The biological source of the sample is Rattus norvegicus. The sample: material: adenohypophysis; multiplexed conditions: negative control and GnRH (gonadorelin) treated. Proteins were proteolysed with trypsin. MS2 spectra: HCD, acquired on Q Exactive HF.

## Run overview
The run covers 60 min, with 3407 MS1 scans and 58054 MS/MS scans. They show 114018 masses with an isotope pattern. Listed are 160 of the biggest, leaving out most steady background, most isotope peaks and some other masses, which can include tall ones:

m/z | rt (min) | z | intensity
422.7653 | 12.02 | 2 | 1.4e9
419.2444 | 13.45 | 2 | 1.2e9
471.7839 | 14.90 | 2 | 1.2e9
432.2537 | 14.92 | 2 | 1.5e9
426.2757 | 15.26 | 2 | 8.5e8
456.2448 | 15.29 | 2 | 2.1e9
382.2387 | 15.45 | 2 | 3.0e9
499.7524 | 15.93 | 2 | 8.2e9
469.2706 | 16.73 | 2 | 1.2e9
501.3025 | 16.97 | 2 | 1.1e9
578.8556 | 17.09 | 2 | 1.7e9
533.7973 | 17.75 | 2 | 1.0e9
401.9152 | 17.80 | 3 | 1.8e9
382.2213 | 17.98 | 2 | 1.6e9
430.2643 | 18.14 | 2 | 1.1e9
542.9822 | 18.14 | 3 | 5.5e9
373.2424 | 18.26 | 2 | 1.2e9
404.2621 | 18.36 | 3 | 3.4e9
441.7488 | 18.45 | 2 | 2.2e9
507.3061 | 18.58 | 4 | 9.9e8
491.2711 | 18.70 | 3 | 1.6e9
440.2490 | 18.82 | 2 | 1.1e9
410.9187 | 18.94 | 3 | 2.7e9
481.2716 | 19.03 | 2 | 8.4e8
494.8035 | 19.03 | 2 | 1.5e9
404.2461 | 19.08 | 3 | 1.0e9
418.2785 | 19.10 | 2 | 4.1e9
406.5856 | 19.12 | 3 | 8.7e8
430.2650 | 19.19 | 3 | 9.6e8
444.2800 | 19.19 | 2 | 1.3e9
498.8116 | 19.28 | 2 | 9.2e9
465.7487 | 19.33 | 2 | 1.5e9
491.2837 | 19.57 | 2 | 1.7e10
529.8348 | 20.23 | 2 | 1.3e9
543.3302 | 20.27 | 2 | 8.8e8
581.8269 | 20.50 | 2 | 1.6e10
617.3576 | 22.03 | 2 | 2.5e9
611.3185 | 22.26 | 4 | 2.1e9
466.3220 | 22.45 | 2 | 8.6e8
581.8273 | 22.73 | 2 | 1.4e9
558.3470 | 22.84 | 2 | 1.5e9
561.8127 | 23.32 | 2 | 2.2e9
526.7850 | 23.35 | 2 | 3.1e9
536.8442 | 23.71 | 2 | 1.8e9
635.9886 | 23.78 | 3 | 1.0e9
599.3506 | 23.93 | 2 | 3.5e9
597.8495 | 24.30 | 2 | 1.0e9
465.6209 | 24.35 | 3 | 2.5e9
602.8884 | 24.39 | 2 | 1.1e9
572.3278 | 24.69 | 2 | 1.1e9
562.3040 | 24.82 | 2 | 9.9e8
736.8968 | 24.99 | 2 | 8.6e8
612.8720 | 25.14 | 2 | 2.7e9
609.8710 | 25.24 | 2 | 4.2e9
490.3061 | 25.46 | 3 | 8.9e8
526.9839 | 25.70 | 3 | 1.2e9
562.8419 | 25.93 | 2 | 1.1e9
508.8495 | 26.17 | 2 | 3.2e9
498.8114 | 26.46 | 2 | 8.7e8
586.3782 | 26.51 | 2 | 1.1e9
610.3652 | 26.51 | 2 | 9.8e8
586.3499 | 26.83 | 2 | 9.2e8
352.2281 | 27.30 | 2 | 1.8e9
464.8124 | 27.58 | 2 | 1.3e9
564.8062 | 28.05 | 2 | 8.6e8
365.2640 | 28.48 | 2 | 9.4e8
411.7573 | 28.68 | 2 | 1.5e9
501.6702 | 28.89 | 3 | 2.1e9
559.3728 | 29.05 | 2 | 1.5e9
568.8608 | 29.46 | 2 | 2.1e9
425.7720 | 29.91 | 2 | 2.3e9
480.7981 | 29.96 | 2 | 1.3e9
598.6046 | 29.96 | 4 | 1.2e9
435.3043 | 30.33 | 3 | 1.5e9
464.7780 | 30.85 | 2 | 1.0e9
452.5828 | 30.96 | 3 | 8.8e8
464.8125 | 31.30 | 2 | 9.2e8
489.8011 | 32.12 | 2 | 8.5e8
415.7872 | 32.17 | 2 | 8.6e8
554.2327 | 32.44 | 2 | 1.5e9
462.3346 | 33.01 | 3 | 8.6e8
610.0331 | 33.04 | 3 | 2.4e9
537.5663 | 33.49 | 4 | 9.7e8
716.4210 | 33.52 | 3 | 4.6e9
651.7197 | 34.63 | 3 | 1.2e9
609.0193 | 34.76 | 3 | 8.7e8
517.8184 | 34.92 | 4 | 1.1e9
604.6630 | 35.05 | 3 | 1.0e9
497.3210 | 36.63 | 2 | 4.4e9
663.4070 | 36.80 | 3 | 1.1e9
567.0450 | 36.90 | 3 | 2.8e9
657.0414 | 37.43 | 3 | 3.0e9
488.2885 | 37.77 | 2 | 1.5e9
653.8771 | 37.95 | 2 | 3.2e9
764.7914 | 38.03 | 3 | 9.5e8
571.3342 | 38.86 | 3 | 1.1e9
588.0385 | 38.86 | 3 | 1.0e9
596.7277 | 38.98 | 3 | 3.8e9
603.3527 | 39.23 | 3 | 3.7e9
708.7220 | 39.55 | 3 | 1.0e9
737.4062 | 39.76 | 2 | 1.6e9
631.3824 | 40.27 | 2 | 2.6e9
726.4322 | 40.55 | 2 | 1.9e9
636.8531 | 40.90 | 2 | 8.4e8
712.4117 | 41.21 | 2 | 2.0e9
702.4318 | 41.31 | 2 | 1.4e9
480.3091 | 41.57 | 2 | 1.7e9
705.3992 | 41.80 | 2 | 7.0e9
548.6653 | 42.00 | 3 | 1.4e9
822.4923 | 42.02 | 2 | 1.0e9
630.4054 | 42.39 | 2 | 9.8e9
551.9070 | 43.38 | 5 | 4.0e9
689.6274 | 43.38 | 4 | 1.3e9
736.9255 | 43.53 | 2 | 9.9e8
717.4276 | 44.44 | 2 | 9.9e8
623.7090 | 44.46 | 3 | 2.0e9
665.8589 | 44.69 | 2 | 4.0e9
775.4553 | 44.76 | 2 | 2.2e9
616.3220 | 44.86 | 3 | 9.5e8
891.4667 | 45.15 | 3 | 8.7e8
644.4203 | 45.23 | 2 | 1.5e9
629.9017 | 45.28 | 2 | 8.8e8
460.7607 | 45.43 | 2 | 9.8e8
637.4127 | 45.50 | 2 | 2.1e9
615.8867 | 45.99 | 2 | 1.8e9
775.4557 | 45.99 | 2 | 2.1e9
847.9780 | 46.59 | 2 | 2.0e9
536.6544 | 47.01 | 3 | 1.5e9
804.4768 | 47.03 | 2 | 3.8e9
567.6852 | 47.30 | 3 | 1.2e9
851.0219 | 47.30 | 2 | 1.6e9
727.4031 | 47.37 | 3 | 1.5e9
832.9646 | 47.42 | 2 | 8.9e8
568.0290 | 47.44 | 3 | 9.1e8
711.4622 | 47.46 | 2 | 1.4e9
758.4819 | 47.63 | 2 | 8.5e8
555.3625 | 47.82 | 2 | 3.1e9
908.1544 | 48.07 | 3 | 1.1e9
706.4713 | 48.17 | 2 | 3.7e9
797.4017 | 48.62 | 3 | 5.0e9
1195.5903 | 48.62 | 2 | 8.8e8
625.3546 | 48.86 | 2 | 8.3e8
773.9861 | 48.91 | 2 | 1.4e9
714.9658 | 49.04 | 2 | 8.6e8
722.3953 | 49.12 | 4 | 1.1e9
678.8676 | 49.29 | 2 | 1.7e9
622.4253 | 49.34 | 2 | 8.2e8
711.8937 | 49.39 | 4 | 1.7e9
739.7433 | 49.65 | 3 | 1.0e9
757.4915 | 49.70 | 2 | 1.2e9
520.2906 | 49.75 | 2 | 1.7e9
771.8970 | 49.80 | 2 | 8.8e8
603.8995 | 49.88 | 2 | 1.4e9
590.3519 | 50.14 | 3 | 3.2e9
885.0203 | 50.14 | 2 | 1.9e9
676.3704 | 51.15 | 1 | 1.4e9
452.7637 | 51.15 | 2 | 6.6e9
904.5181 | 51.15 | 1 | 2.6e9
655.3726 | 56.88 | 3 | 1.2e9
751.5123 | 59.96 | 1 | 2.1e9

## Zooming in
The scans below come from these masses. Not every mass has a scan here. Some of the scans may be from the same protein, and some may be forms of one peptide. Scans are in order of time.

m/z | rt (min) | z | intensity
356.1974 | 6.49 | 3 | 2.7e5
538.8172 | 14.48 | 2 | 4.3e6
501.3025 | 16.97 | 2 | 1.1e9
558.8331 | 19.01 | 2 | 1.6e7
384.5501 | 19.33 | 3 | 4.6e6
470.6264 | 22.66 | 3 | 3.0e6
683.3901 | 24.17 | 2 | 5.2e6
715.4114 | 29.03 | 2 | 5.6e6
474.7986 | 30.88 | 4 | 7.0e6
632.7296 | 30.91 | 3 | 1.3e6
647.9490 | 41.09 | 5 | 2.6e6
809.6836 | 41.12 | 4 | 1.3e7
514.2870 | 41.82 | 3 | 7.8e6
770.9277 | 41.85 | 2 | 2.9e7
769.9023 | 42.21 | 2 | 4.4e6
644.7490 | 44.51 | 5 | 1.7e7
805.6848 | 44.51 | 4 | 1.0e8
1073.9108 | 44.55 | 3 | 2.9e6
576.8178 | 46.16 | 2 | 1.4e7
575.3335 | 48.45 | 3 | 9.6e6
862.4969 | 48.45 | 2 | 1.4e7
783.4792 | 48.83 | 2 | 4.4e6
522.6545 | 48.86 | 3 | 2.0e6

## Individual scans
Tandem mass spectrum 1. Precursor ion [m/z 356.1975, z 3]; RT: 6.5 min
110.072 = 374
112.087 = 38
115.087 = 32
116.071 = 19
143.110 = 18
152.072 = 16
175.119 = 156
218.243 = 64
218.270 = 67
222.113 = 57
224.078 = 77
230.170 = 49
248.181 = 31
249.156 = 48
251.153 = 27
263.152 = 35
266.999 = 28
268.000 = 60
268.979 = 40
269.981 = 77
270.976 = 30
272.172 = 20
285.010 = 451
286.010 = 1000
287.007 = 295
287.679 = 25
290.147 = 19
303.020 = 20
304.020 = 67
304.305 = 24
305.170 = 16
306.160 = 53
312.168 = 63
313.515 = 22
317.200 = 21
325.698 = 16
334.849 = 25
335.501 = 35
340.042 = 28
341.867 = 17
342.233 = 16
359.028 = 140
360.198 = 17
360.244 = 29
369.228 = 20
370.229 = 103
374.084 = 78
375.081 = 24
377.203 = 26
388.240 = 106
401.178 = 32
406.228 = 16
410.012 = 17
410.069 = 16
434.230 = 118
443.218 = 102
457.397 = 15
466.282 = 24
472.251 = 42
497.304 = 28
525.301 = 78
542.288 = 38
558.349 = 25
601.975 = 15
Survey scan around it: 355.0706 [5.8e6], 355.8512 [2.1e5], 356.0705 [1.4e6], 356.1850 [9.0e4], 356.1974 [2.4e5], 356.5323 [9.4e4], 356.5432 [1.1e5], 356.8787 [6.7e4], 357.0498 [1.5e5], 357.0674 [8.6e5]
Peak annotations: 175.12: y1 +R, 306.16: y2 +M, 443.22: y3 +H, 222.11: y3++, 542.29: y4 +V, 317.20: b1 +[TMT6plex]-S, 388.24: b2 +A, 525.30: b3 +H, 263.15: b3++, 370.23: b2-H2O, 360.24: a2, 497.30: a3, 110.07: imm. H, 112.09: imm. R-NH3, 230.17: cleaved tag
Candidates:
  [TMT6plex]-SAHVHMR (prob. 99%)

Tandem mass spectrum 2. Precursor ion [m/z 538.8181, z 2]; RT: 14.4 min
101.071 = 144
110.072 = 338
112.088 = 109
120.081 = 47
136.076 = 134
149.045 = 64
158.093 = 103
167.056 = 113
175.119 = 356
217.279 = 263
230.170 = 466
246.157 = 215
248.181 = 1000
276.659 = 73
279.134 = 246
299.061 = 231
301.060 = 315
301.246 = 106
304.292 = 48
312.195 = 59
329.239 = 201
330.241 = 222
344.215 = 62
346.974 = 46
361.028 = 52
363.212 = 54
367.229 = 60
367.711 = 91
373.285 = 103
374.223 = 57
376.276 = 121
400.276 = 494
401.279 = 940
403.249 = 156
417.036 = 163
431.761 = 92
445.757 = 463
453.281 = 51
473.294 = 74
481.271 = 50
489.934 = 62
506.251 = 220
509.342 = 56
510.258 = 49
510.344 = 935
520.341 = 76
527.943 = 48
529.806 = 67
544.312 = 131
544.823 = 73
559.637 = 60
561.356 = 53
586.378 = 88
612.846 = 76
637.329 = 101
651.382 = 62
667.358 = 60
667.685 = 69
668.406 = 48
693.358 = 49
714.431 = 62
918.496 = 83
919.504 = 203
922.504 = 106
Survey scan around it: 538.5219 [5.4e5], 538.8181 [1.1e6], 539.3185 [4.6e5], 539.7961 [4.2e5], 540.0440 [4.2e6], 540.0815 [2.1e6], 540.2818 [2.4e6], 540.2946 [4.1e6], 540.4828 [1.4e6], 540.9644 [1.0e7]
Peak annotations: 175.12: y1 +R, 374.22: b2 +[TMT6plex]-SG, 473.29: b3 +V, 586.38: b4 +I, 714.43: b5 +Q, 158.09: y1-NH3, 529.81: prec-H2O++, 101.07: imm. Q, 112.09: imm. R-NH3, 230.17: cleaved tag
Candidates:
  [TMT6plex]-SGVIQSTR (prob. 90%)

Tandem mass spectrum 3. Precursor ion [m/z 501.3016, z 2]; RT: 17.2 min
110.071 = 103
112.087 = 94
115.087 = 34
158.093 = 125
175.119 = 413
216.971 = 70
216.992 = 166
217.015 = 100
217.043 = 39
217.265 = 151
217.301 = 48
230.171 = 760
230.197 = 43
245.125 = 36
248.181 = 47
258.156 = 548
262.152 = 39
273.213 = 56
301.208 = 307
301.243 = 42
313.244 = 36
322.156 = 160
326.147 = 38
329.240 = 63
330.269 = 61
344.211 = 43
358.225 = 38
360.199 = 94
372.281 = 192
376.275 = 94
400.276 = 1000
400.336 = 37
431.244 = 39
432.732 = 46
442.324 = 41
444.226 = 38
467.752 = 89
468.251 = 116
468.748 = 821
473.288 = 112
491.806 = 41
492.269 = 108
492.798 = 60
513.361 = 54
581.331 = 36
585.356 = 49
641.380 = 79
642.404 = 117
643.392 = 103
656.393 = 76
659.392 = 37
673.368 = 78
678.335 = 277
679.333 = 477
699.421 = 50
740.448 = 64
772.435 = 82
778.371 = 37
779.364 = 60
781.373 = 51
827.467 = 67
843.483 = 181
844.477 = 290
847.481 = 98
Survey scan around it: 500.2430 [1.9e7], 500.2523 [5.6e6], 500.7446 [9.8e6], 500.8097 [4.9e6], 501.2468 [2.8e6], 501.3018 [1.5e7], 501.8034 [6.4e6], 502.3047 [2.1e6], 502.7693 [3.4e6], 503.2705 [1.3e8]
Peak annotations: 175.12: y1 +R, 360.20: y3 +GQ, 245.13: y4++ +E, 673.37: y6 +LA, 329.24: b1 +[TMT6plex]-V, 442.32: b2 +L, 513.36: b3 +A, 642.40: b4 +E, 699.42: b5 +G, 158.09: y1-NH3, 301.24: a1, 112.09: imm. R-NH3, 230.17: cleaved tag
Candidates:
  [TMT6plex]-VLAEGQR (prob. 65%)

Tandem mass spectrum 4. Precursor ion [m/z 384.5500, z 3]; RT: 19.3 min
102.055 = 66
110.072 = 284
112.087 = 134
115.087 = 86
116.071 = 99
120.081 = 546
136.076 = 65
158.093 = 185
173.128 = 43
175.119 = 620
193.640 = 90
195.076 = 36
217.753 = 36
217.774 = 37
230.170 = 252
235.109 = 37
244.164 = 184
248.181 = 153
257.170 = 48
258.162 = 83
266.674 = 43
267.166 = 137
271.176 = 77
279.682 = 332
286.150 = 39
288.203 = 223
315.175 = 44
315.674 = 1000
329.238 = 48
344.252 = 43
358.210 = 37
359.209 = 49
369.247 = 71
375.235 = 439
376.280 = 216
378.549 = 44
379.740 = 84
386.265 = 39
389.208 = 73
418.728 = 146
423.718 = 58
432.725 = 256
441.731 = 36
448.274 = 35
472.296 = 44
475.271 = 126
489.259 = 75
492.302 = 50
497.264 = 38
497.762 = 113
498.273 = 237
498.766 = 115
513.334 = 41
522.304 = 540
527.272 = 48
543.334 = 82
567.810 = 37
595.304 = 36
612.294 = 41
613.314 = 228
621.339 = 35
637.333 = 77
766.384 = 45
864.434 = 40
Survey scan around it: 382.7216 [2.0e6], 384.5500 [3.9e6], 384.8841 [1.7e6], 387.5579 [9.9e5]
Peak annotations: 175.12: y1 +R, 288.20: y2 +L, 375.24: y3 +S, 522.30: y4 +F, 637.33: y5 +D, 766.38: y6 +E, 193.64: b1++ +[TMT6plex]-R, 258.16: b2++ +E, 315.67: b3++ +D, 389.21: b4++ +F, 864.43: b5 +S, 432.73: b5++, 489.26: b6++ +L, 158.09: y1-NH3, 271.18: y2-NH3, 358.21: y3-NH3, 613.31: b3-NH3, 423.72: b5-H2O++, 378.55: prec-H2O+++, 235.11: int FS, 102.06: imm. E, 112.09: imm. R-NH3, 120.08: imm. F, 230.17: cleaved tag
Candidates:
  [TMT6plex]-REDFSLR (prob. 99%)

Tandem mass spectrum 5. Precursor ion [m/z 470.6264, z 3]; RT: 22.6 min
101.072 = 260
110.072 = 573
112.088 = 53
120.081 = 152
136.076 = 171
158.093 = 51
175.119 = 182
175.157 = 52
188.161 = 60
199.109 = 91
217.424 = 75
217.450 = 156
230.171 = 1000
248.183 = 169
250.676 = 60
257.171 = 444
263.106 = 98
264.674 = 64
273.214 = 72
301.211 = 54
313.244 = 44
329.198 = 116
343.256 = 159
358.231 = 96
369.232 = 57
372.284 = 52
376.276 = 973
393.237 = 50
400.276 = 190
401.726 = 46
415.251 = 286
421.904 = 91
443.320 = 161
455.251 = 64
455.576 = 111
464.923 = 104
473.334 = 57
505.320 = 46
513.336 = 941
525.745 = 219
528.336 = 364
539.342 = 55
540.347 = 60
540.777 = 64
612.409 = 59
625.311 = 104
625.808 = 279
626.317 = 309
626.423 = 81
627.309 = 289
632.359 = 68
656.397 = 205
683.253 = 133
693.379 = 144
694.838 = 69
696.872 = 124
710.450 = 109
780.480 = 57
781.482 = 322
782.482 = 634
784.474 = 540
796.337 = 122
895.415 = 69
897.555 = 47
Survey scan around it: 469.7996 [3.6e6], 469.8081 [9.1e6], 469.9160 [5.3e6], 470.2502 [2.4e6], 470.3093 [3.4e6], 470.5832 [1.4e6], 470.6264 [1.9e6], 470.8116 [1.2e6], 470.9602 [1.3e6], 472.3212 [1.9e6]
Peak annotations: 376.28: y1 +K[TMT6plex], 513.34: y2 +H, 257.17: y2++, 626.42: y3 +I, 415.25: b2 +[TMT6plex]-NA, 528.34: b3 +I, 656.40: b4 +Q, 369.23: y4-NH3++, 101.07: imm. Q, 110.07: imm. H, 230.17: cleaved tag
Candidates:
  [TMT6plex]-NAIQQIHK[TMT6plex] (prob. 99%)

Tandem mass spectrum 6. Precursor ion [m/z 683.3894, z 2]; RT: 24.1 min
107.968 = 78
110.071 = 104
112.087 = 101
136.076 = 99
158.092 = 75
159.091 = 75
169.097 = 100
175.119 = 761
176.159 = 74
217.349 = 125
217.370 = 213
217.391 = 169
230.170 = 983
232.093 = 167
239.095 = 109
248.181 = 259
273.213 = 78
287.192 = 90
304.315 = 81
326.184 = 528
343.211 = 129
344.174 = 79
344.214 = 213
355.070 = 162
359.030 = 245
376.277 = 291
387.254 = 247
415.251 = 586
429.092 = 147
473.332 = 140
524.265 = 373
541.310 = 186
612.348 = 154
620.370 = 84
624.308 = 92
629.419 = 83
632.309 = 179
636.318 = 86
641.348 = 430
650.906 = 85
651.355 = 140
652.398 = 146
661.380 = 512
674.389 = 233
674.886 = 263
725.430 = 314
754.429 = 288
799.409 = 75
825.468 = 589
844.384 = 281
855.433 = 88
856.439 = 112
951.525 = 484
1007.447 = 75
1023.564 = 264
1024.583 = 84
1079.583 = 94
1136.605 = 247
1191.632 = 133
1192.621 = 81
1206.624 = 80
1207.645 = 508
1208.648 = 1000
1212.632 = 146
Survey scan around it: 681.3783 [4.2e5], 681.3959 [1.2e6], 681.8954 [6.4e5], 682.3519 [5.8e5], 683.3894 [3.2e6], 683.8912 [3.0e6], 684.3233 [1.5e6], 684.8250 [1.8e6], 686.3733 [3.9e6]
Peak annotations: 175.12: y1 +R, 343.21: y3 +PA, 541.31: y5 +PT, 612.35: y6 +A, 725.43: y7 +L, 951.53: y9 +PE, 1079.58: y11 +GA, 287.19: b1 +[TMT6plex]-G, 344.21: b2 +G, 415.25: b3 +A, 641.35: b5 +PE, 754.43: b6 +L, 825.47: b7 +A, 1023.56: b9 +PT, 158.09: y1-NH3, 326.18: y3-NH3, 387.25: a3, 674.39: prec-H2O++, 169.10: int AP, 112.09: imm. R-NH3, 230.17: cleaved tag, 674.89: prec-H2O++ M+1
Candidates:
  [TMT6plex]-GGAPELAPTPAR (prob. 99%)

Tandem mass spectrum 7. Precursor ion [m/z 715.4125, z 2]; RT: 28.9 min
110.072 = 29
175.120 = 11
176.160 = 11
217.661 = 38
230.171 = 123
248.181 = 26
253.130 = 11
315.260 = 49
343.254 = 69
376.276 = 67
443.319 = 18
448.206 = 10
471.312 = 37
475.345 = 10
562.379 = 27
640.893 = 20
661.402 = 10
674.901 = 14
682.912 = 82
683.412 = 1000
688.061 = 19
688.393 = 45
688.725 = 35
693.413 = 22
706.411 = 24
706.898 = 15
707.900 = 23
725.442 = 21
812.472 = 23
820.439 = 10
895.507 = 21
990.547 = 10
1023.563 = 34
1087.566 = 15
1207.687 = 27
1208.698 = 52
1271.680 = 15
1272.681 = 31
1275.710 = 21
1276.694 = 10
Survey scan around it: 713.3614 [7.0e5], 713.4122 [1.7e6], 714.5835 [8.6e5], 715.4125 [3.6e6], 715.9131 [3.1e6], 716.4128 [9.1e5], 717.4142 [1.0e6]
Peak annotations: 376.28: y1 +K[TMT6plex], 475.35: y2 +V, 562.38: y3 +S, 725.44: y4 +Y, 812.47: y5 +S, 1087.57: y7 +QM[Oxidation], 343.25: b1 +[TMT6plex]-I, 471.31: b2 +Q, 895.51: y6-CH4SO, 1023.56: y7-CH4SO, 990.55: b7-CH4SO, 315.26: a1, 443.32: a2, 683.41: prec-CH4SO++, 706.41: prec-H2O++, 706.90: prec-NH3++, 230.17: cleaved tag
Candidates:
  [TMT6plex]-IQM[Oxidation]SYSVK[TMT6plex] (prob. 99%)

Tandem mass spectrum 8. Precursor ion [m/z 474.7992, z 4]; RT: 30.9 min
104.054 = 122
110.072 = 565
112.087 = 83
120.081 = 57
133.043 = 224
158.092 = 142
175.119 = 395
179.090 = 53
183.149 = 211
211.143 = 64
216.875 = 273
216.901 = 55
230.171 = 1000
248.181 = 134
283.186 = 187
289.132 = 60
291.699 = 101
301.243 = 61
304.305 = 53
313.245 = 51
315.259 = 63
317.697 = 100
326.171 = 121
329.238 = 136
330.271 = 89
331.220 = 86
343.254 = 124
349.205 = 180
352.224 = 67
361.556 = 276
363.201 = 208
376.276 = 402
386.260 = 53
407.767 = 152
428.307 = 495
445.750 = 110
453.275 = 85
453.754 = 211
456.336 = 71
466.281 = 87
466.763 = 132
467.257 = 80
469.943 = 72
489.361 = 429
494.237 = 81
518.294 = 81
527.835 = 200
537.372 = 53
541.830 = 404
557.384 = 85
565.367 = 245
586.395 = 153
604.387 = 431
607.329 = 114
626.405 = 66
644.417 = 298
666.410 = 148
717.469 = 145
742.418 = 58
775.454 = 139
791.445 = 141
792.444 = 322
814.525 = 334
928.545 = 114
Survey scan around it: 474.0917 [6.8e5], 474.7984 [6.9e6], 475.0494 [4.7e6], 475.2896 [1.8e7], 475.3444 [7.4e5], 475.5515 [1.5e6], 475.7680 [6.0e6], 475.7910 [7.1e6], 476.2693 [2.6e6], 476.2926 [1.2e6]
Peak annotations: 376.28: y1 +K[TMT6plex], 489.36: y2 +L, 604.39: y3 +D, 717.47: y4 +L, 814.53: y5 +P, 407.77: y5++, 586.40: y6++ +K[TMT6plex], 666.41: y7++ +C[Carbamidomethyl], 329.24: b1 +[TMT6plex]-V, 428.31: b2 +V, 565.37: b3 +H, 283.19: b3++, 363.20: b4++ +C[Carbamidomethyl], 541.83: b5++ +K[TMT6plex], 361.56: b5+++, 469.94: b8+++ +PLD, 301.24: a1, 537.37: a3, 183.15: int PL-CO, 211.14: int PL, 326.17: int PLD, 518.29: int C[Carbamidomethyl]K[TMT6plex], 110.07: imm. H, 133.04: imm. C(cam), 230.17: cleaved tag
Candidates:
  [TMT6plex]-VVHC[Carbamidomethyl]K[TMT6plex]PLDLK[TMT6plex] (prob. 99%)

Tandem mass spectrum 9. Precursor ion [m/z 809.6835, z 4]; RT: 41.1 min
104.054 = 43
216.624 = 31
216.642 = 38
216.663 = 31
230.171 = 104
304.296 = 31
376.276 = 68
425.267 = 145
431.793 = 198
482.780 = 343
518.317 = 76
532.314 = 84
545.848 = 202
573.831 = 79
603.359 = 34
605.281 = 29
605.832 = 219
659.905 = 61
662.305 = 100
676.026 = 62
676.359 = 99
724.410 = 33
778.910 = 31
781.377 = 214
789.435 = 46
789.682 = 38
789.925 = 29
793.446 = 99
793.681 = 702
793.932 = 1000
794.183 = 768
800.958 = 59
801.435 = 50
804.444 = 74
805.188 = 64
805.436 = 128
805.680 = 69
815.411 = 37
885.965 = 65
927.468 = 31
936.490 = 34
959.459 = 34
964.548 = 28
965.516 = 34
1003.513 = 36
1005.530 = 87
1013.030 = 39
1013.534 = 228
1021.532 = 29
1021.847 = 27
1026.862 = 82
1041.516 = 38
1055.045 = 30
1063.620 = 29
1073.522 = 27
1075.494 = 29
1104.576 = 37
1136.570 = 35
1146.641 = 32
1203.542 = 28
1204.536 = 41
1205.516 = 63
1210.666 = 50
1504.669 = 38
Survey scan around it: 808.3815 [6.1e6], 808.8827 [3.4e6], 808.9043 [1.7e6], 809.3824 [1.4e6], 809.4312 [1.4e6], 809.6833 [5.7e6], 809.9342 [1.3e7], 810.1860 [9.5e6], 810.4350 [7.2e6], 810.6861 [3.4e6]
Peak annotations: 376.28: y1 +K[TMT6plex], 431.79: y3++ +K[TMT6plex]E, 545.85: y5++ +LD, 603.36: y6++ +D, 659.91: y7++ +I, 804.44: y9++ +C[Carbamidomethyl]E, 885.97: y10++ +Y, 936.49: y11++ +T, 1013.53: y13++ +PG, 676.03: y13+++, 1136.57: y15++ +VM[Oxidation], 425.27: b3++ +[TMT6plex]-FK[TMT6plex]D, 964.55: b4 +D, 482.78: b4++, 1063.62: b5 +V, 532.31: b5++, 1210.67: b6 +M[Oxidation], 605.83: b6++, 959.46: b12++, 1073.52: b14++ +ID, 793.68: prec-CH4SO++++, 805.19: prec-H2O++++, 805.44: prec-NH3++++, 104.05: imm. M, 230.17: cleaved tag, 676.36: y13+++ M+1, 793.93: prec-CH4SO++++ M+1, 794.18: prec-CH4SO++++ M+2, 805.68: prec-NH3++++ M+1
Candidates:
  [TMT6plex]-FK[TMT6plex]DDVM[Oxidation]PGTYC[Carbamidomethyl]EIDLDK[TMT6plex]EK[TMT6plex] (prob. 99%)

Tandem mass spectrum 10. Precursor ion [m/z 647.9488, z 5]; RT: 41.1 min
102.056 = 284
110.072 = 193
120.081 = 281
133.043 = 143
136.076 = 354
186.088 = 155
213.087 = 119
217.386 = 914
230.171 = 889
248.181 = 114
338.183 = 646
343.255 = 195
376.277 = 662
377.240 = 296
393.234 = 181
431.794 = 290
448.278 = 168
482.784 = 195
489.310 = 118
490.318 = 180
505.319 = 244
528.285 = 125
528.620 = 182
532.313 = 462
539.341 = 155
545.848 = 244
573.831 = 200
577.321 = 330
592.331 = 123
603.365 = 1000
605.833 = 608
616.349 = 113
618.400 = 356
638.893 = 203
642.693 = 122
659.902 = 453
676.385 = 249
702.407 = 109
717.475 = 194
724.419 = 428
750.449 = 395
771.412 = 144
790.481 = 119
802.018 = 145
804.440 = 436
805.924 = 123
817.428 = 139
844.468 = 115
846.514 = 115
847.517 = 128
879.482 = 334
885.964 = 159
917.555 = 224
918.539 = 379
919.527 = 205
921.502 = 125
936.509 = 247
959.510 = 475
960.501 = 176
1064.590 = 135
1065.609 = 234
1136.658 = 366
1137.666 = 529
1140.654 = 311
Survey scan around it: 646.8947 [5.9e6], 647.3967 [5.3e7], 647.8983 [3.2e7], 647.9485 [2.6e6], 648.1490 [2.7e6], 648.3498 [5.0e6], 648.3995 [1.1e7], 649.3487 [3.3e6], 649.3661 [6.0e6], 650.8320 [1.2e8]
Same neutral mass as scan 9, at another charge and at about the same time. The peaks in common include scan 9's y1, y3++, y5++, y6++, y7++, y9++, y10++ and y11++.
Peak annotations: 376.28: y1 +K[TMT6plex], 505.32: y2 +E, 431.79: y3++ +K[TMT6plex], 489.31: y4++ +D, 545.85: y5++ +L, 603.37: y6++ +D, 659.90: y7++ +I, 724.42: y8++ +E, 804.44: y9++ +C[Carbamidomethyl], 885.96: y10++ +Y, 936.51: y11++ +T, 377.24: b1 +[TMT6plex]-F, 482.78: b4++ +K[TMT6plex]DD, 532.31: b5++ +V, 605.83: b6++ +M[Oxidation], 717.48: b2-NH3, 805.92: b10-H2O++, 102.06: imm. E, 120.08: imm. F, 133.04: imm. C(cam), 136.08: imm. Y, 230.17: cleaved tag
Candidates:
  [TMT6plex]-FK[TMT6plex]DDVM[Oxidation]PGTYC[Carbamidomethyl]EIDLDK[TMT6plex]EK[TMT6plex] (prob. 99%)

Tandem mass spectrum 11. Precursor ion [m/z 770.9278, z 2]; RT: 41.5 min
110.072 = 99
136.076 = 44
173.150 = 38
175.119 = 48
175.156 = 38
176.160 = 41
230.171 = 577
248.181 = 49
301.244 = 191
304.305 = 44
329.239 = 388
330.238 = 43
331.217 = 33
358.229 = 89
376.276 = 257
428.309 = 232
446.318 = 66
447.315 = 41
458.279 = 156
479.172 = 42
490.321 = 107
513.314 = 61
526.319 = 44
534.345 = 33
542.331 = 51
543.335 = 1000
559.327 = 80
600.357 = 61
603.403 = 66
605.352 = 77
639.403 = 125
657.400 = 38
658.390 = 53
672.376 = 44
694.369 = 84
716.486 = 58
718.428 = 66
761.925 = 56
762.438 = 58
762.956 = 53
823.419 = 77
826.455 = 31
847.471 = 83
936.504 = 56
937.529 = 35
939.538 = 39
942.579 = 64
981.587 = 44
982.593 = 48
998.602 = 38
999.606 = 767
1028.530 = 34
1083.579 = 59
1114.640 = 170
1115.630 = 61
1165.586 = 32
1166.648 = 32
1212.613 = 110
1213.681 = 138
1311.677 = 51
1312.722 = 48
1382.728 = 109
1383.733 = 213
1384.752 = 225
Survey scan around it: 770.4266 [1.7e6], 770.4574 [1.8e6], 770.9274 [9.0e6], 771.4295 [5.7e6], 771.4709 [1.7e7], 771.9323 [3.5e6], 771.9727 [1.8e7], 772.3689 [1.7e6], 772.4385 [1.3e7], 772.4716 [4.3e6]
Peak annotations: 376.28: y1 +K[TMT6plex], 447.32: y2 +A, 534.35: y3 +S, 694.37: y4 +C[Carbamidomethyl], 823.42: y5 +E, 936.50: y6 +L, 1083.58: y7 +F, 1212.61: y8 +E, 329.24: b1 +[TMT6plex]-V, 458.28: b2 +E, 605.35: b3 +F, 718.43: b4 +L, 847.47: b5 +E, 1165.59: b8 +C[Carbamidomethyl]SA, 301.24: a1, 761.93: prec-H2O++, 230.17: cleaved tag
Candidates:
  [TMT6plex]-VEFLEC[Carbamidomethyl]SAK[TMT6plex] (prob. 99%)

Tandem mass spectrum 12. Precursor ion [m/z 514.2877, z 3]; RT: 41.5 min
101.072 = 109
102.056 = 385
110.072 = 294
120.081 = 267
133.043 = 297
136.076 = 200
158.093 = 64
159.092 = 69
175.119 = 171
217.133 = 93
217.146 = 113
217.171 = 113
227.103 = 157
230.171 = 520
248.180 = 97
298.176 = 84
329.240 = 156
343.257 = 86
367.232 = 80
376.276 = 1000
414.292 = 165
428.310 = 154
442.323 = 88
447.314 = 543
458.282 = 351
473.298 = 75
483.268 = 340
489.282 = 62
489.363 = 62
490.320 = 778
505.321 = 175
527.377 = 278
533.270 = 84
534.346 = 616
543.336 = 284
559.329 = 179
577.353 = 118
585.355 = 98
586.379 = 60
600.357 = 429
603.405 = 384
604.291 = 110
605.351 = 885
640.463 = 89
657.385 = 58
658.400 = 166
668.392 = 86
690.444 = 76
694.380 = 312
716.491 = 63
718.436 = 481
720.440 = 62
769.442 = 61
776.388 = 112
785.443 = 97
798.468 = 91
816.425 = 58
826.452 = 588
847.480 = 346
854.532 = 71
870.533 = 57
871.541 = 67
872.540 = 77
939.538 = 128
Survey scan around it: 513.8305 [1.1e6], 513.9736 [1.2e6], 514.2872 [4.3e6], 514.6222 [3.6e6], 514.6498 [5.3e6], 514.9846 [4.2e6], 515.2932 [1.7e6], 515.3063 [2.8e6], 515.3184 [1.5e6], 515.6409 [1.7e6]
Same neutral mass as scan 11, in a different charge state and at about the same time. Recurring here: scan 11's b2, b3, b4, b5, y1, y2, y3 and y4.
Peak annotations: 376.28: y1 +K[TMT6plex], 447.31: y2 +A, 534.35: y3 +S, 694.38: y4 +C[Carbamidomethyl], 329.24: b1 +[TMT6plex]-V, 458.28: b2 +E, 605.35: b3 +F, 718.44: b4 +L, 847.48: b5 +E, 577.35: a3, 690.44: a4, 102.06: imm. E, 120.08: imm. F, 133.04: imm. C(cam), 230.17: cleaved tag
Candidates:
  [TMT6plex]-VEFLEC[Carbamidomethyl]SAK[TMT6plex] (prob. 99%)

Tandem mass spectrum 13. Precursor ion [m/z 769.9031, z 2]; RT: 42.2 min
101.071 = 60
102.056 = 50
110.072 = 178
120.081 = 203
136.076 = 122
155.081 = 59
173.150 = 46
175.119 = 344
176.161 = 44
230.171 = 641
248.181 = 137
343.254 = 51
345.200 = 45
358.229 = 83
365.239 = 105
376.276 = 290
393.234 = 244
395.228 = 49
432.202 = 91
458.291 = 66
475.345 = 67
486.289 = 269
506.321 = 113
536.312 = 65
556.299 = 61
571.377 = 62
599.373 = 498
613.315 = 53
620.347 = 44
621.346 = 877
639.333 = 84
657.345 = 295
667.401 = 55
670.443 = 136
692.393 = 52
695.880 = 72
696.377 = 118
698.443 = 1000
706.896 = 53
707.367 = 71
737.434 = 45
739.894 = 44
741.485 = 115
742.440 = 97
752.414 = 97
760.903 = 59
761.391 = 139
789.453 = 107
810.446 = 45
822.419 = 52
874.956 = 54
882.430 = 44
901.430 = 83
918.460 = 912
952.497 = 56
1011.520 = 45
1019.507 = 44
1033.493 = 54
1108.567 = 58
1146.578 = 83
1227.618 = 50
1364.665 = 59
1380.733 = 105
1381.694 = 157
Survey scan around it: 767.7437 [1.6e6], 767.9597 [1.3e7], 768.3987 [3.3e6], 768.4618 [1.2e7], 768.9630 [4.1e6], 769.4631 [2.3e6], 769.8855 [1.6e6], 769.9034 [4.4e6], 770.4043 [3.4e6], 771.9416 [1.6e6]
Peak annotations: 175.12: y1 +R, 918.46: y7, 1033.49: y8 +D, 1146.58: y9 +L, 393.23: b1 +[TMT6plex]-Y, 506.32: b2 +L, 621.35: b3 +D, 952.50: b6 +PSF, 1227.62: b8 +FQ, 1364.67: b9 +H, 901.43: y7-NH3, 365.24: a1, 760.90: prec-H2O++, 761.39: prec-NH3++, 101.07: imm. Q, 110.07: imm. H, 120.08: imm. F, 136.08: imm. Y, 230.17: cleaved tag
Candidates:
  [TMT6plex]-YLDPSFFQHR (prob. 99%)

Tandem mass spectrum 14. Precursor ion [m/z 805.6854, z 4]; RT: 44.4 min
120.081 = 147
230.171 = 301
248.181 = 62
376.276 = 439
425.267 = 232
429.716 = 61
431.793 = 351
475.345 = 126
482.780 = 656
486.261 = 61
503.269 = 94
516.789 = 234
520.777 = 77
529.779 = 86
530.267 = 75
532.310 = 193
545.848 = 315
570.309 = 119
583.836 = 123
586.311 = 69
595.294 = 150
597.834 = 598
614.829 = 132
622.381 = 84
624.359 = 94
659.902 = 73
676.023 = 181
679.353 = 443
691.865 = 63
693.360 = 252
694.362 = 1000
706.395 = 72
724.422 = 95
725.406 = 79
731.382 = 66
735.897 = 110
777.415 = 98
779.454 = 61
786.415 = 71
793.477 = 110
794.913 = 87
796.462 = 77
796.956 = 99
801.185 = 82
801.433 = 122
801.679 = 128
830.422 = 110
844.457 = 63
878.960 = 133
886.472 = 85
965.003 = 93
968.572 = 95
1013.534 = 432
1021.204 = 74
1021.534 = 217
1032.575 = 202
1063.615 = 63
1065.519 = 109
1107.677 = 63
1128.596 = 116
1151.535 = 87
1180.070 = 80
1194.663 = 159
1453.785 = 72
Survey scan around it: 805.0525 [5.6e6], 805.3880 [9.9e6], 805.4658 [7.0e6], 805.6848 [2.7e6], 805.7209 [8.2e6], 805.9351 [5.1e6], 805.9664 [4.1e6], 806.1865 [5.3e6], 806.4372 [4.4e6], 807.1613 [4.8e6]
Against scan 9, the neutral mass is about 15.99 Da lighter. The peaks in common include that scan's b5, b5++, y1, y3++, y5++, y7++, y13++ and y13+++. Shifted by that mass, divided by the ion's charge: scan 9's b6 to 1194.66, b6++ to 597.83, b14++ to 1065.52, y15++ to 1128.60.
Peak annotations: 376.28: y1 +K[TMT6plex], 431.79: y3++ +K[TMT6plex]E, 545.85: y5++ +LD, 659.90: y7++ +ID, 724.42: y8++ +E, 965.00: y12++, 1013.53: y13++ +P, 676.02: y13+++, 1128.60: y15++ +VM, 425.27: b3++ +[TMT6plex]-FK[TMT6plex]D, 482.78: b4++ +D, 1063.62: b5 +V, 532.31: b5++, 1194.66: b6 +M, 597.83: b6++, 725.41: b9++ +PGT, 1065.52: b14++, 801.19: prec-H2O++++, 801.43: prec-NH3++++, 120.08: imm. F, 230.17: cleaved tag, 801.68: prec-NH3++++ M+1
Candidates:
  [TMT6plex]-FK[TMT6plex]DDVMPGTYC[Carbamidomethyl]EIDLDK[TMT6plex]EK[TMT6plex] (prob. 99%)

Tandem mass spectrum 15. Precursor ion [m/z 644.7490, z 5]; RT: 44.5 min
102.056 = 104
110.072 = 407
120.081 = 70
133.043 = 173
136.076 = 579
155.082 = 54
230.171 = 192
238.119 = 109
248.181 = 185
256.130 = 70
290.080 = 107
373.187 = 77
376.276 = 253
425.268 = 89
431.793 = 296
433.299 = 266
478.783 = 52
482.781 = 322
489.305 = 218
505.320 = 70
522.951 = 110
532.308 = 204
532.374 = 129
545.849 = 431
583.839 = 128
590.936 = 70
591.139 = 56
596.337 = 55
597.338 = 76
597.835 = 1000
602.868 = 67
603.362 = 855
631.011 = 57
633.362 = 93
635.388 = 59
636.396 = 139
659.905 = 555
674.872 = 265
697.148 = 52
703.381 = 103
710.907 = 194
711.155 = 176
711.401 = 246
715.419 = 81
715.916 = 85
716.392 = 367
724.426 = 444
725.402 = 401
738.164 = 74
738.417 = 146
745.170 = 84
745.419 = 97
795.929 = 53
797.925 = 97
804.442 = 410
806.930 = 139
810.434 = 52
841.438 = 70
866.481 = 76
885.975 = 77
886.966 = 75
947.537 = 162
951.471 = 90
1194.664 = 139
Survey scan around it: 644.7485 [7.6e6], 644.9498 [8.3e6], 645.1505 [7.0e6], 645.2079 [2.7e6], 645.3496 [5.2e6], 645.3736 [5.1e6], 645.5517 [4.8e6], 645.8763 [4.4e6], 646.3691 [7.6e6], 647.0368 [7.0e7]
Same neutral mass as scan 14, in a different charge state and at about the same time. Shared peaks include that scan's b6, b6++, b9++, y1, y3++, y5++, y7++ and y8++.
Peak annotations: 376.28: y1 +K[TMT6plex], 505.32: y2 +E, 431.79: y3++ +K[TMT6plex], 489.31: y4++ +D, 545.85: y5++ +L, 603.36: y6++ +D, 659.91: y7++ +I, 724.43: y8++ +E, 804.44: y9++ +C[Carbamidomethyl], 885.98: y10++ +Y, 425.27: b3++ +[TMT6plex]-FK[TMT6plex]D, 482.78: b4++ +D, 1194.66: b6 +VM, 597.84: b6++, 674.87: b8++ +PG, 725.40: b9++ +T, 806.93: b10++ +Y, 951.47: b12++ +C[Carbamidomethyl]E, 715.42: y8-H2O++, 715.92: y8-NH3++, 795.93: y9-NH3++, 716.39: b9-H2O++, 797.93: b10-H2O++, 155.08: int PG, 238.12: int PGT-H2O, 256.13: int PGT, 290.08: int C[Carbamidomethyl]E, 102.06: imm. E, 120.08: imm. F, 133.04: imm. C(cam), 136.08: imm. Y, 230.17: cleaved tag
Candidates:
  [TMT6plex]-FK[TMT6plex]DDVMPGTYC[Carbamidomethyl]EIDLDK[TMT6plex]EK[TMT6plex] (prob. 99%)

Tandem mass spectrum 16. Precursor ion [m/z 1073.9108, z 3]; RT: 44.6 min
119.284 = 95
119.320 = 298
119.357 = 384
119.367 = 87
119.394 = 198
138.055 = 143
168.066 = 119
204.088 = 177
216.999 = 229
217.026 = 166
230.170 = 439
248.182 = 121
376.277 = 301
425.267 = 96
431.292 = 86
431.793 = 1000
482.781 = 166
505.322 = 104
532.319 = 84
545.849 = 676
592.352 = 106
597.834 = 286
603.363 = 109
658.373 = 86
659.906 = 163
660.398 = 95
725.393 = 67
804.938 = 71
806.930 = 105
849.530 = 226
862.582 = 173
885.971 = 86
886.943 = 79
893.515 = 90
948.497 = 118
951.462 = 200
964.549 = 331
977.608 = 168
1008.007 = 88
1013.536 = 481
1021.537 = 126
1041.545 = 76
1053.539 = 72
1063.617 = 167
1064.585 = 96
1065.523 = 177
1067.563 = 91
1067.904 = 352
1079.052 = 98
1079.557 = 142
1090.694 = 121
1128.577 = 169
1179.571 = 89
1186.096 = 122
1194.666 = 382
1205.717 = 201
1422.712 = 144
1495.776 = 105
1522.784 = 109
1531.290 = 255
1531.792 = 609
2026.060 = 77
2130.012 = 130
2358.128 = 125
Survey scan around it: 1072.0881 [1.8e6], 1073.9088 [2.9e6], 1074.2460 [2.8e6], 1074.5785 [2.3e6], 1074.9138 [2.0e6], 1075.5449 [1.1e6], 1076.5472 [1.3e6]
The same neutral mass as scan 14, in a different charge state and at about the same time. Shared peaks include that scan's b9++, b14++, y1, y3++, y5++, y7++, y13++ and y15++.
Peak annotations: 376.28: y1 +K[TMT6plex], 505.32: y2 +E, 862.58: y3 +K[TMT6plex], 431.79: y3++, 977.61: y4 +D, 1090.69: y5 +L, 545.85: y5++, 1205.72: y6 +D, 603.36: y6++, 659.91: y7++ +I, 885.97: y10++ +YC[Carbamidomethyl]E, 2026.06: y13 +PGT, 1013.54: y13++, 1079.05: y14++ +M, 1128.58: y15++ +V, 1186.10: y16++ +D, 948.50: y18+++ +K[TMT6plex]D, 849.53: b3 +[TMT6plex]-FK[TMT6plex]D, 425.27: b3++, 964.55: b4 +D, 482.78: b4++, 1063.62: b5 +V, 532.32: b5++, 1194.67: b6 +M, 597.83: b6++, 725.39: b9++ +PGT, 806.93: b10++ +Y, 886.94: b11++ +C[Carbamidomethyl], 951.46: b12++ +E, 1008.01: b13++ +I, 2130.01: b14 +D, 1065.52: b14++, 2358.13: b16 +LD, 1179.57: b16++, 1422.71: b18++ +K[TMT6plex]E, 1067.90: prec-H2O+++, 230.17: cleaved tag, 1079.56: y14++ M+1
Candidates:
  [TMT6plex]-FK[TMT6plex]DDVMPGTYC[Carbamidomethyl]EIDLDK[TMT6plex]EK[TMT6plex] (prob. 99%)

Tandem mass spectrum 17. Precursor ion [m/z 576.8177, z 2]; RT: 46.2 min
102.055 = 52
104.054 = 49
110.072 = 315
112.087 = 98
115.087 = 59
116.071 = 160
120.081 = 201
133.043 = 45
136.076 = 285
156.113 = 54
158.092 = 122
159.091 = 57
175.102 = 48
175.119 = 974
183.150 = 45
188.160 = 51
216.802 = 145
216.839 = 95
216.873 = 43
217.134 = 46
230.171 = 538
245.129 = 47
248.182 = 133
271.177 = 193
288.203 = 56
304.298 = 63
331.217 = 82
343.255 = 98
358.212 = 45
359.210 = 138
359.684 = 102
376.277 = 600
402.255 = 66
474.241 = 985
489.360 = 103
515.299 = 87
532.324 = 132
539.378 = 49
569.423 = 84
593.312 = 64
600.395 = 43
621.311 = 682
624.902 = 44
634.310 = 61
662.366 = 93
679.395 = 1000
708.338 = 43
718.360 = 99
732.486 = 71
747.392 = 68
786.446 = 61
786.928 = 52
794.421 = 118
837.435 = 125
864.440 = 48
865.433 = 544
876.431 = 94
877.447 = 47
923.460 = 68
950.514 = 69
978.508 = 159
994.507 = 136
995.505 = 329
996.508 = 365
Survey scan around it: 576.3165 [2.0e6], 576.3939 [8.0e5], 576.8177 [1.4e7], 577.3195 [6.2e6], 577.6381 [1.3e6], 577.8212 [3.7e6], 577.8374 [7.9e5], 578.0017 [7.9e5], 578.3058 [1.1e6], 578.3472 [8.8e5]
Peak annotations: 175.12: y1 +R, 288.20: y2 +L, 532.32: y4 +PF, 679.40: y5 +F, 794.42: y6 +D, 359.21: b1 +[TMT6plex]-E, 474.24: b2 +D, 621.31: b3 +F, 718.36: b4 +P, 865.43: b5 +F, 978.51: b6 +L, 158.09: y1-NH3, 271.18: y2-NH3, 515.30: y4-NH3, 662.37: y5-NH3, 331.22: a1, 593.31: a3, 837.44: a5, 950.51: a6, 217.13: int FP-CO, 245.13: int FP, 358.21: int PFL, 102.06: imm. E, 112.09: imm. R-NH3, 120.08: imm. F, 230.17: cleaved tag
Candidates:
  [TMT6plex]-EDFPFLR (prob. 99%)

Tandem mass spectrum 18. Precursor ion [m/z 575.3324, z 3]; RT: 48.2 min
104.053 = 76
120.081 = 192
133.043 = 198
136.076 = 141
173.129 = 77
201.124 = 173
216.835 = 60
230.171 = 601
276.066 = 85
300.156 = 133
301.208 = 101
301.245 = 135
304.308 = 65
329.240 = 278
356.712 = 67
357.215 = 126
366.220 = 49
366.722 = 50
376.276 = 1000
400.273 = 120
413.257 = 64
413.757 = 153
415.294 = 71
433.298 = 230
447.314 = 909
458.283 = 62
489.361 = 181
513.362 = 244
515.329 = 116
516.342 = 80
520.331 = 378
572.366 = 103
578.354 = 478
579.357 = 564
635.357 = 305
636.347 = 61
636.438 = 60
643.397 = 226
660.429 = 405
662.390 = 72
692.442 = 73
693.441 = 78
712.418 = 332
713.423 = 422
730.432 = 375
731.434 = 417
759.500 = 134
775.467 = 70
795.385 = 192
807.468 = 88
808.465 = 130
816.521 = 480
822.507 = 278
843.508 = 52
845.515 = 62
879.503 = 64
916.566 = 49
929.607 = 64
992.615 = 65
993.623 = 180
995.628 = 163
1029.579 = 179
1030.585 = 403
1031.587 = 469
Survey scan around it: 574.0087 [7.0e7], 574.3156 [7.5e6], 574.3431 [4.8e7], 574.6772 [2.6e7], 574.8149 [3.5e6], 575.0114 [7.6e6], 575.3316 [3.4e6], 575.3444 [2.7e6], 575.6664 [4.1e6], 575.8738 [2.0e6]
Peak annotations: 376.28: y1 +K[TMT6plex], 433.30: y2 +G, 520.33: y3 +S, 635.36: y4 +D, 795.39: y5 +C[Carbamidomethyl], 301.21: b1 +[TMT6plex]-A, 400.27: b2 +V, 513.36: b3 +L, 660.43: b4 +F, 759.50: b5 +V, 816.52: b6 +G, 929.61: b7 +L, 120.08: imm. F, 133.04: imm. C(cam), 230.17: cleaved tag
Candidates:
  [TMT6plex]-AVLFVGLC[Carbamidomethyl]DSGK[TMT6plex] (prob. 99%)

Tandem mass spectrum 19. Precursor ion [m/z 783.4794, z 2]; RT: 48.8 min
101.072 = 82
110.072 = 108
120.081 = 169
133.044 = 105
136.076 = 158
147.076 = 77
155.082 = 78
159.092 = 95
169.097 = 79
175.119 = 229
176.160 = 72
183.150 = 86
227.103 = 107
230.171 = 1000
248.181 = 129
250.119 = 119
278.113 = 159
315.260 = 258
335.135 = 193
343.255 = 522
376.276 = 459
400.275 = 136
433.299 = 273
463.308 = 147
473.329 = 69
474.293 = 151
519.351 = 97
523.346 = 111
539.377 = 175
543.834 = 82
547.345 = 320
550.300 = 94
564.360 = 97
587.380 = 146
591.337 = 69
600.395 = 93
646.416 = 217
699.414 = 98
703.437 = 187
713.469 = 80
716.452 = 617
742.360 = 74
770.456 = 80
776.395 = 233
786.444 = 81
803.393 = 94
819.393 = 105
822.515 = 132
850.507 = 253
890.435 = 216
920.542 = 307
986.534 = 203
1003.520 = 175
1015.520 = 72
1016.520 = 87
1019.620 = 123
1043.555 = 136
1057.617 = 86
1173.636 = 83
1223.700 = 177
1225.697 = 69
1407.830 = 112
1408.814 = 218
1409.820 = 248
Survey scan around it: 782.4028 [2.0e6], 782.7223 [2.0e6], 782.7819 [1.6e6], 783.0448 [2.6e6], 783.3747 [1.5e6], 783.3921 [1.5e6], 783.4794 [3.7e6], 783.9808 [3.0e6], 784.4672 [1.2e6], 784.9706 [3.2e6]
Peak annotations: 376.28: y1 +K[TMT6plex], 433.30: y2 +G, 716.45: y5 +PSV, 920.54: y7 +GF, 1019.62: y8 +V, 1223.70: y10 +GF, 343.26: b1 +[TMT6plex]-I, 400.28: b2 +G, 547.35: b3 +F, 646.42: b4 +V, 703.44: b5 +G, 850.51: b6 +F, 315.26: a1, 519.35: a3, 822.52: a6, 120.08: imm. F, 230.17: cleaved tag
Candidates:
  [TMT6plex]-IGFVGFPSVGK[TMT6plex] (prob. 99%)
Likely co-fragmented peptide: [TMT6plex]-LASVLNTEPALDSELTSK[TMT6plex], 3+, precursor 782.78. Ions: 463.31: y2, 564.36: y3, 600.40: b4, 1057.62: b8, 1225.70: b10

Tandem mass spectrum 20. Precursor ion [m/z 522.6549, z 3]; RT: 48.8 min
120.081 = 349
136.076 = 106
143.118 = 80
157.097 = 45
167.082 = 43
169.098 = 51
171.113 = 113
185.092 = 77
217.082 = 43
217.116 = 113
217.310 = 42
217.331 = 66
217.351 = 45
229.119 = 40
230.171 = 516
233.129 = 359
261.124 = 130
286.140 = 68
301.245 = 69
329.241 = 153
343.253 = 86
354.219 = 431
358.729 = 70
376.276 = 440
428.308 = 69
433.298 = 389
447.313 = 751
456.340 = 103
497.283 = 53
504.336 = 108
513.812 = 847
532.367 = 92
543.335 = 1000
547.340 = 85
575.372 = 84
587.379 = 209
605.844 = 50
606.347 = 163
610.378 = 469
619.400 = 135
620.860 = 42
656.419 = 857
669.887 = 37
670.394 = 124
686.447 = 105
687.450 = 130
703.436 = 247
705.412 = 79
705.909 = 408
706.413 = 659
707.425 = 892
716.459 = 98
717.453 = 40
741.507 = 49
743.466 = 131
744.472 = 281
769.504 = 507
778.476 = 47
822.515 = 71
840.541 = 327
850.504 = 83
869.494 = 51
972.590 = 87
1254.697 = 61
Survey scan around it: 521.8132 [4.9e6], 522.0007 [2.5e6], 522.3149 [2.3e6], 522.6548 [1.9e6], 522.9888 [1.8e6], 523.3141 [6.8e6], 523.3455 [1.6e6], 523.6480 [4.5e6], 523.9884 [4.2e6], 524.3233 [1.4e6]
Same neutral mass as scan 19, in a different charge state and at about the same time. Shared peaks include that scan's b1, b3, b5, b6, y1, y2 and y5.
Peak annotations: 376.28: y1 +K[TMT6plex], 433.30: y2 +G, 532.37: y3 +V, 619.40: y4 +S, 716.46: y5 +P, 358.73: y5++, 343.25: b1 +[TMT6plex]-I, 547.34: b3 +GF, 703.44: b5 +VG, 850.50: b6 +F, 120.08: imm. F, 230.17: cleaved tag
Candidates:
  [TMT6plex]-IGFVGFPSVGK[TMT6plex] (prob. 99%)

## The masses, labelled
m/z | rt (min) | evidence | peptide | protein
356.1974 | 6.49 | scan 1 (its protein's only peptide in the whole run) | [TMT6plex]-SAHVHMR | Vitamin K-dependent protein Z (A6IWJ9) (rests on one peptide)
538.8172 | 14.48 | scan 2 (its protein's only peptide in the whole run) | [TMT6plex]-SGVIQSTR | Mideas (rests on one peptide)
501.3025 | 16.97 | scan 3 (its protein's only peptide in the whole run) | [TMT6plex]-VLAEGQR (uncertain) | Nell1, if the peptide is right (rests on one peptide)
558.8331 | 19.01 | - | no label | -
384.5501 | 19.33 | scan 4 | [TMT6plex]-REDFSLR | Dock5
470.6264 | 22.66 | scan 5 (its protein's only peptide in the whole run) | [TMT6plex]-NAIQQIHK[TMT6plex] | Ccdc186 (rests on one peptide)
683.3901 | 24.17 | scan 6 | [TMT6plex]-GGAPELAPTPAR | Spry4
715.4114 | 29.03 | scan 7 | [TMT6plex]-IQM[Oxidation]SYSVK[TMT6plex] | Tm9sf3
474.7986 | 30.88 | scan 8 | [TMT6plex]-VVHC[Carbamidomethyl]K[TMT6plex]PLDLK[TMT6plex] | Spry4
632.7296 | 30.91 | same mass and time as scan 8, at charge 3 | [TMT6plex]-VVHC[Carbamidomethyl]K[TMT6plex]PLDLK[TMT6plex] | Spry4
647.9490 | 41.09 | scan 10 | [TMT6plex]-FK[TMT6plex]DDVM[Oxidation]PGTYC[Carbamidomethyl]EIDLDK[TMT6plex]EK[TMT6plex] | Tm9sf3
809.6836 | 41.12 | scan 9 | [TMT6plex]-FK[TMT6plex]DDVM[Oxidation]PGTYC[Carbamidomethyl]EIDLDK[TMT6plex]EK[TMT6plex] | Tm9sf3
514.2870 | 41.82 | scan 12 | [TMT6plex]-VEFLEC[Carbamidomethyl]SAK[TMT6plex] | Signal recognition particle receptor subunit beta (Q7TP24)
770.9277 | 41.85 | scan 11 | [TMT6plex]-VEFLEC[Carbamidomethyl]SAK[TMT6plex] | Signal recognition particle receptor subunit beta (Q7TP24)
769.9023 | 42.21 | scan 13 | [TMT6plex]-YLDPSFFQHR | Tm9sf3
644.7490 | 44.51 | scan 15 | [TMT6plex]-FK[TMT6plex]DDVMPGTYC[Carbamidomethyl]EIDLDK[TMT6plex]EK[TMT6plex] | Tm9sf3
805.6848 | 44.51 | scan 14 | [TMT6plex]-FK[TMT6plex]DDVMPGTYC[Carbamidomethyl]EIDLDK[TMT6plex]EK[TMT6plex] | Tm9sf3
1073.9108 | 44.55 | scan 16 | [TMT6plex]-FK[TMT6plex]DDVMPGTYC[Carbamidomethyl]EIDLDK[TMT6plex]EK[TMT6plex] | Tm9sf3
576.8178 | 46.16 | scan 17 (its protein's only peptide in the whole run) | [TMT6plex]-EDFPFLR | T-kininogen 2 (P08932) (rests on one peptide)
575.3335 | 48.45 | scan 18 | [TMT6plex]-AVLFVGLC[Carbamidomethyl]DSGK[TMT6plex] | Signal recognition particle receptor subunit beta (Q7TP24)
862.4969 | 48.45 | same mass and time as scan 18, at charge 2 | [TMT6plex]-AVLFVGLC[Carbamidomethyl]DSGK[TMT6plex] | Signal recognition particle receptor subunit beta (Q7TP24)
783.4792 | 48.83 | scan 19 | [TMT6plex]-IGFVGFPSVGK[TMT6plex] | Drg1
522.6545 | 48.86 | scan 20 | [TMT6plex]-IGFVGFPSVGK[TMT6plex] | Drg1

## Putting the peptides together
- Scans 6 and 8: 2 peptides of Sprouty RTK signaling antagonist 4 (Spry4, D3ZJA3). These scans cover residues 70-81 and 136-145 of its 300 residues.
- Scans 7, 9, 10, 13, 14, 15 and 16: 3 peptides of Transmembrane 9 superfamily member (Tm9sf3, D3ZUD8). These scans cover residues 118-136, 209-216 and 231-240 of its 609 residues.
- Scans 11, 12 and 18: 2 peptides of Signal recognition particle receptor subunit beta (Q7TP24). These scans cover residues 775-786 and 950-958 of its 980 residues.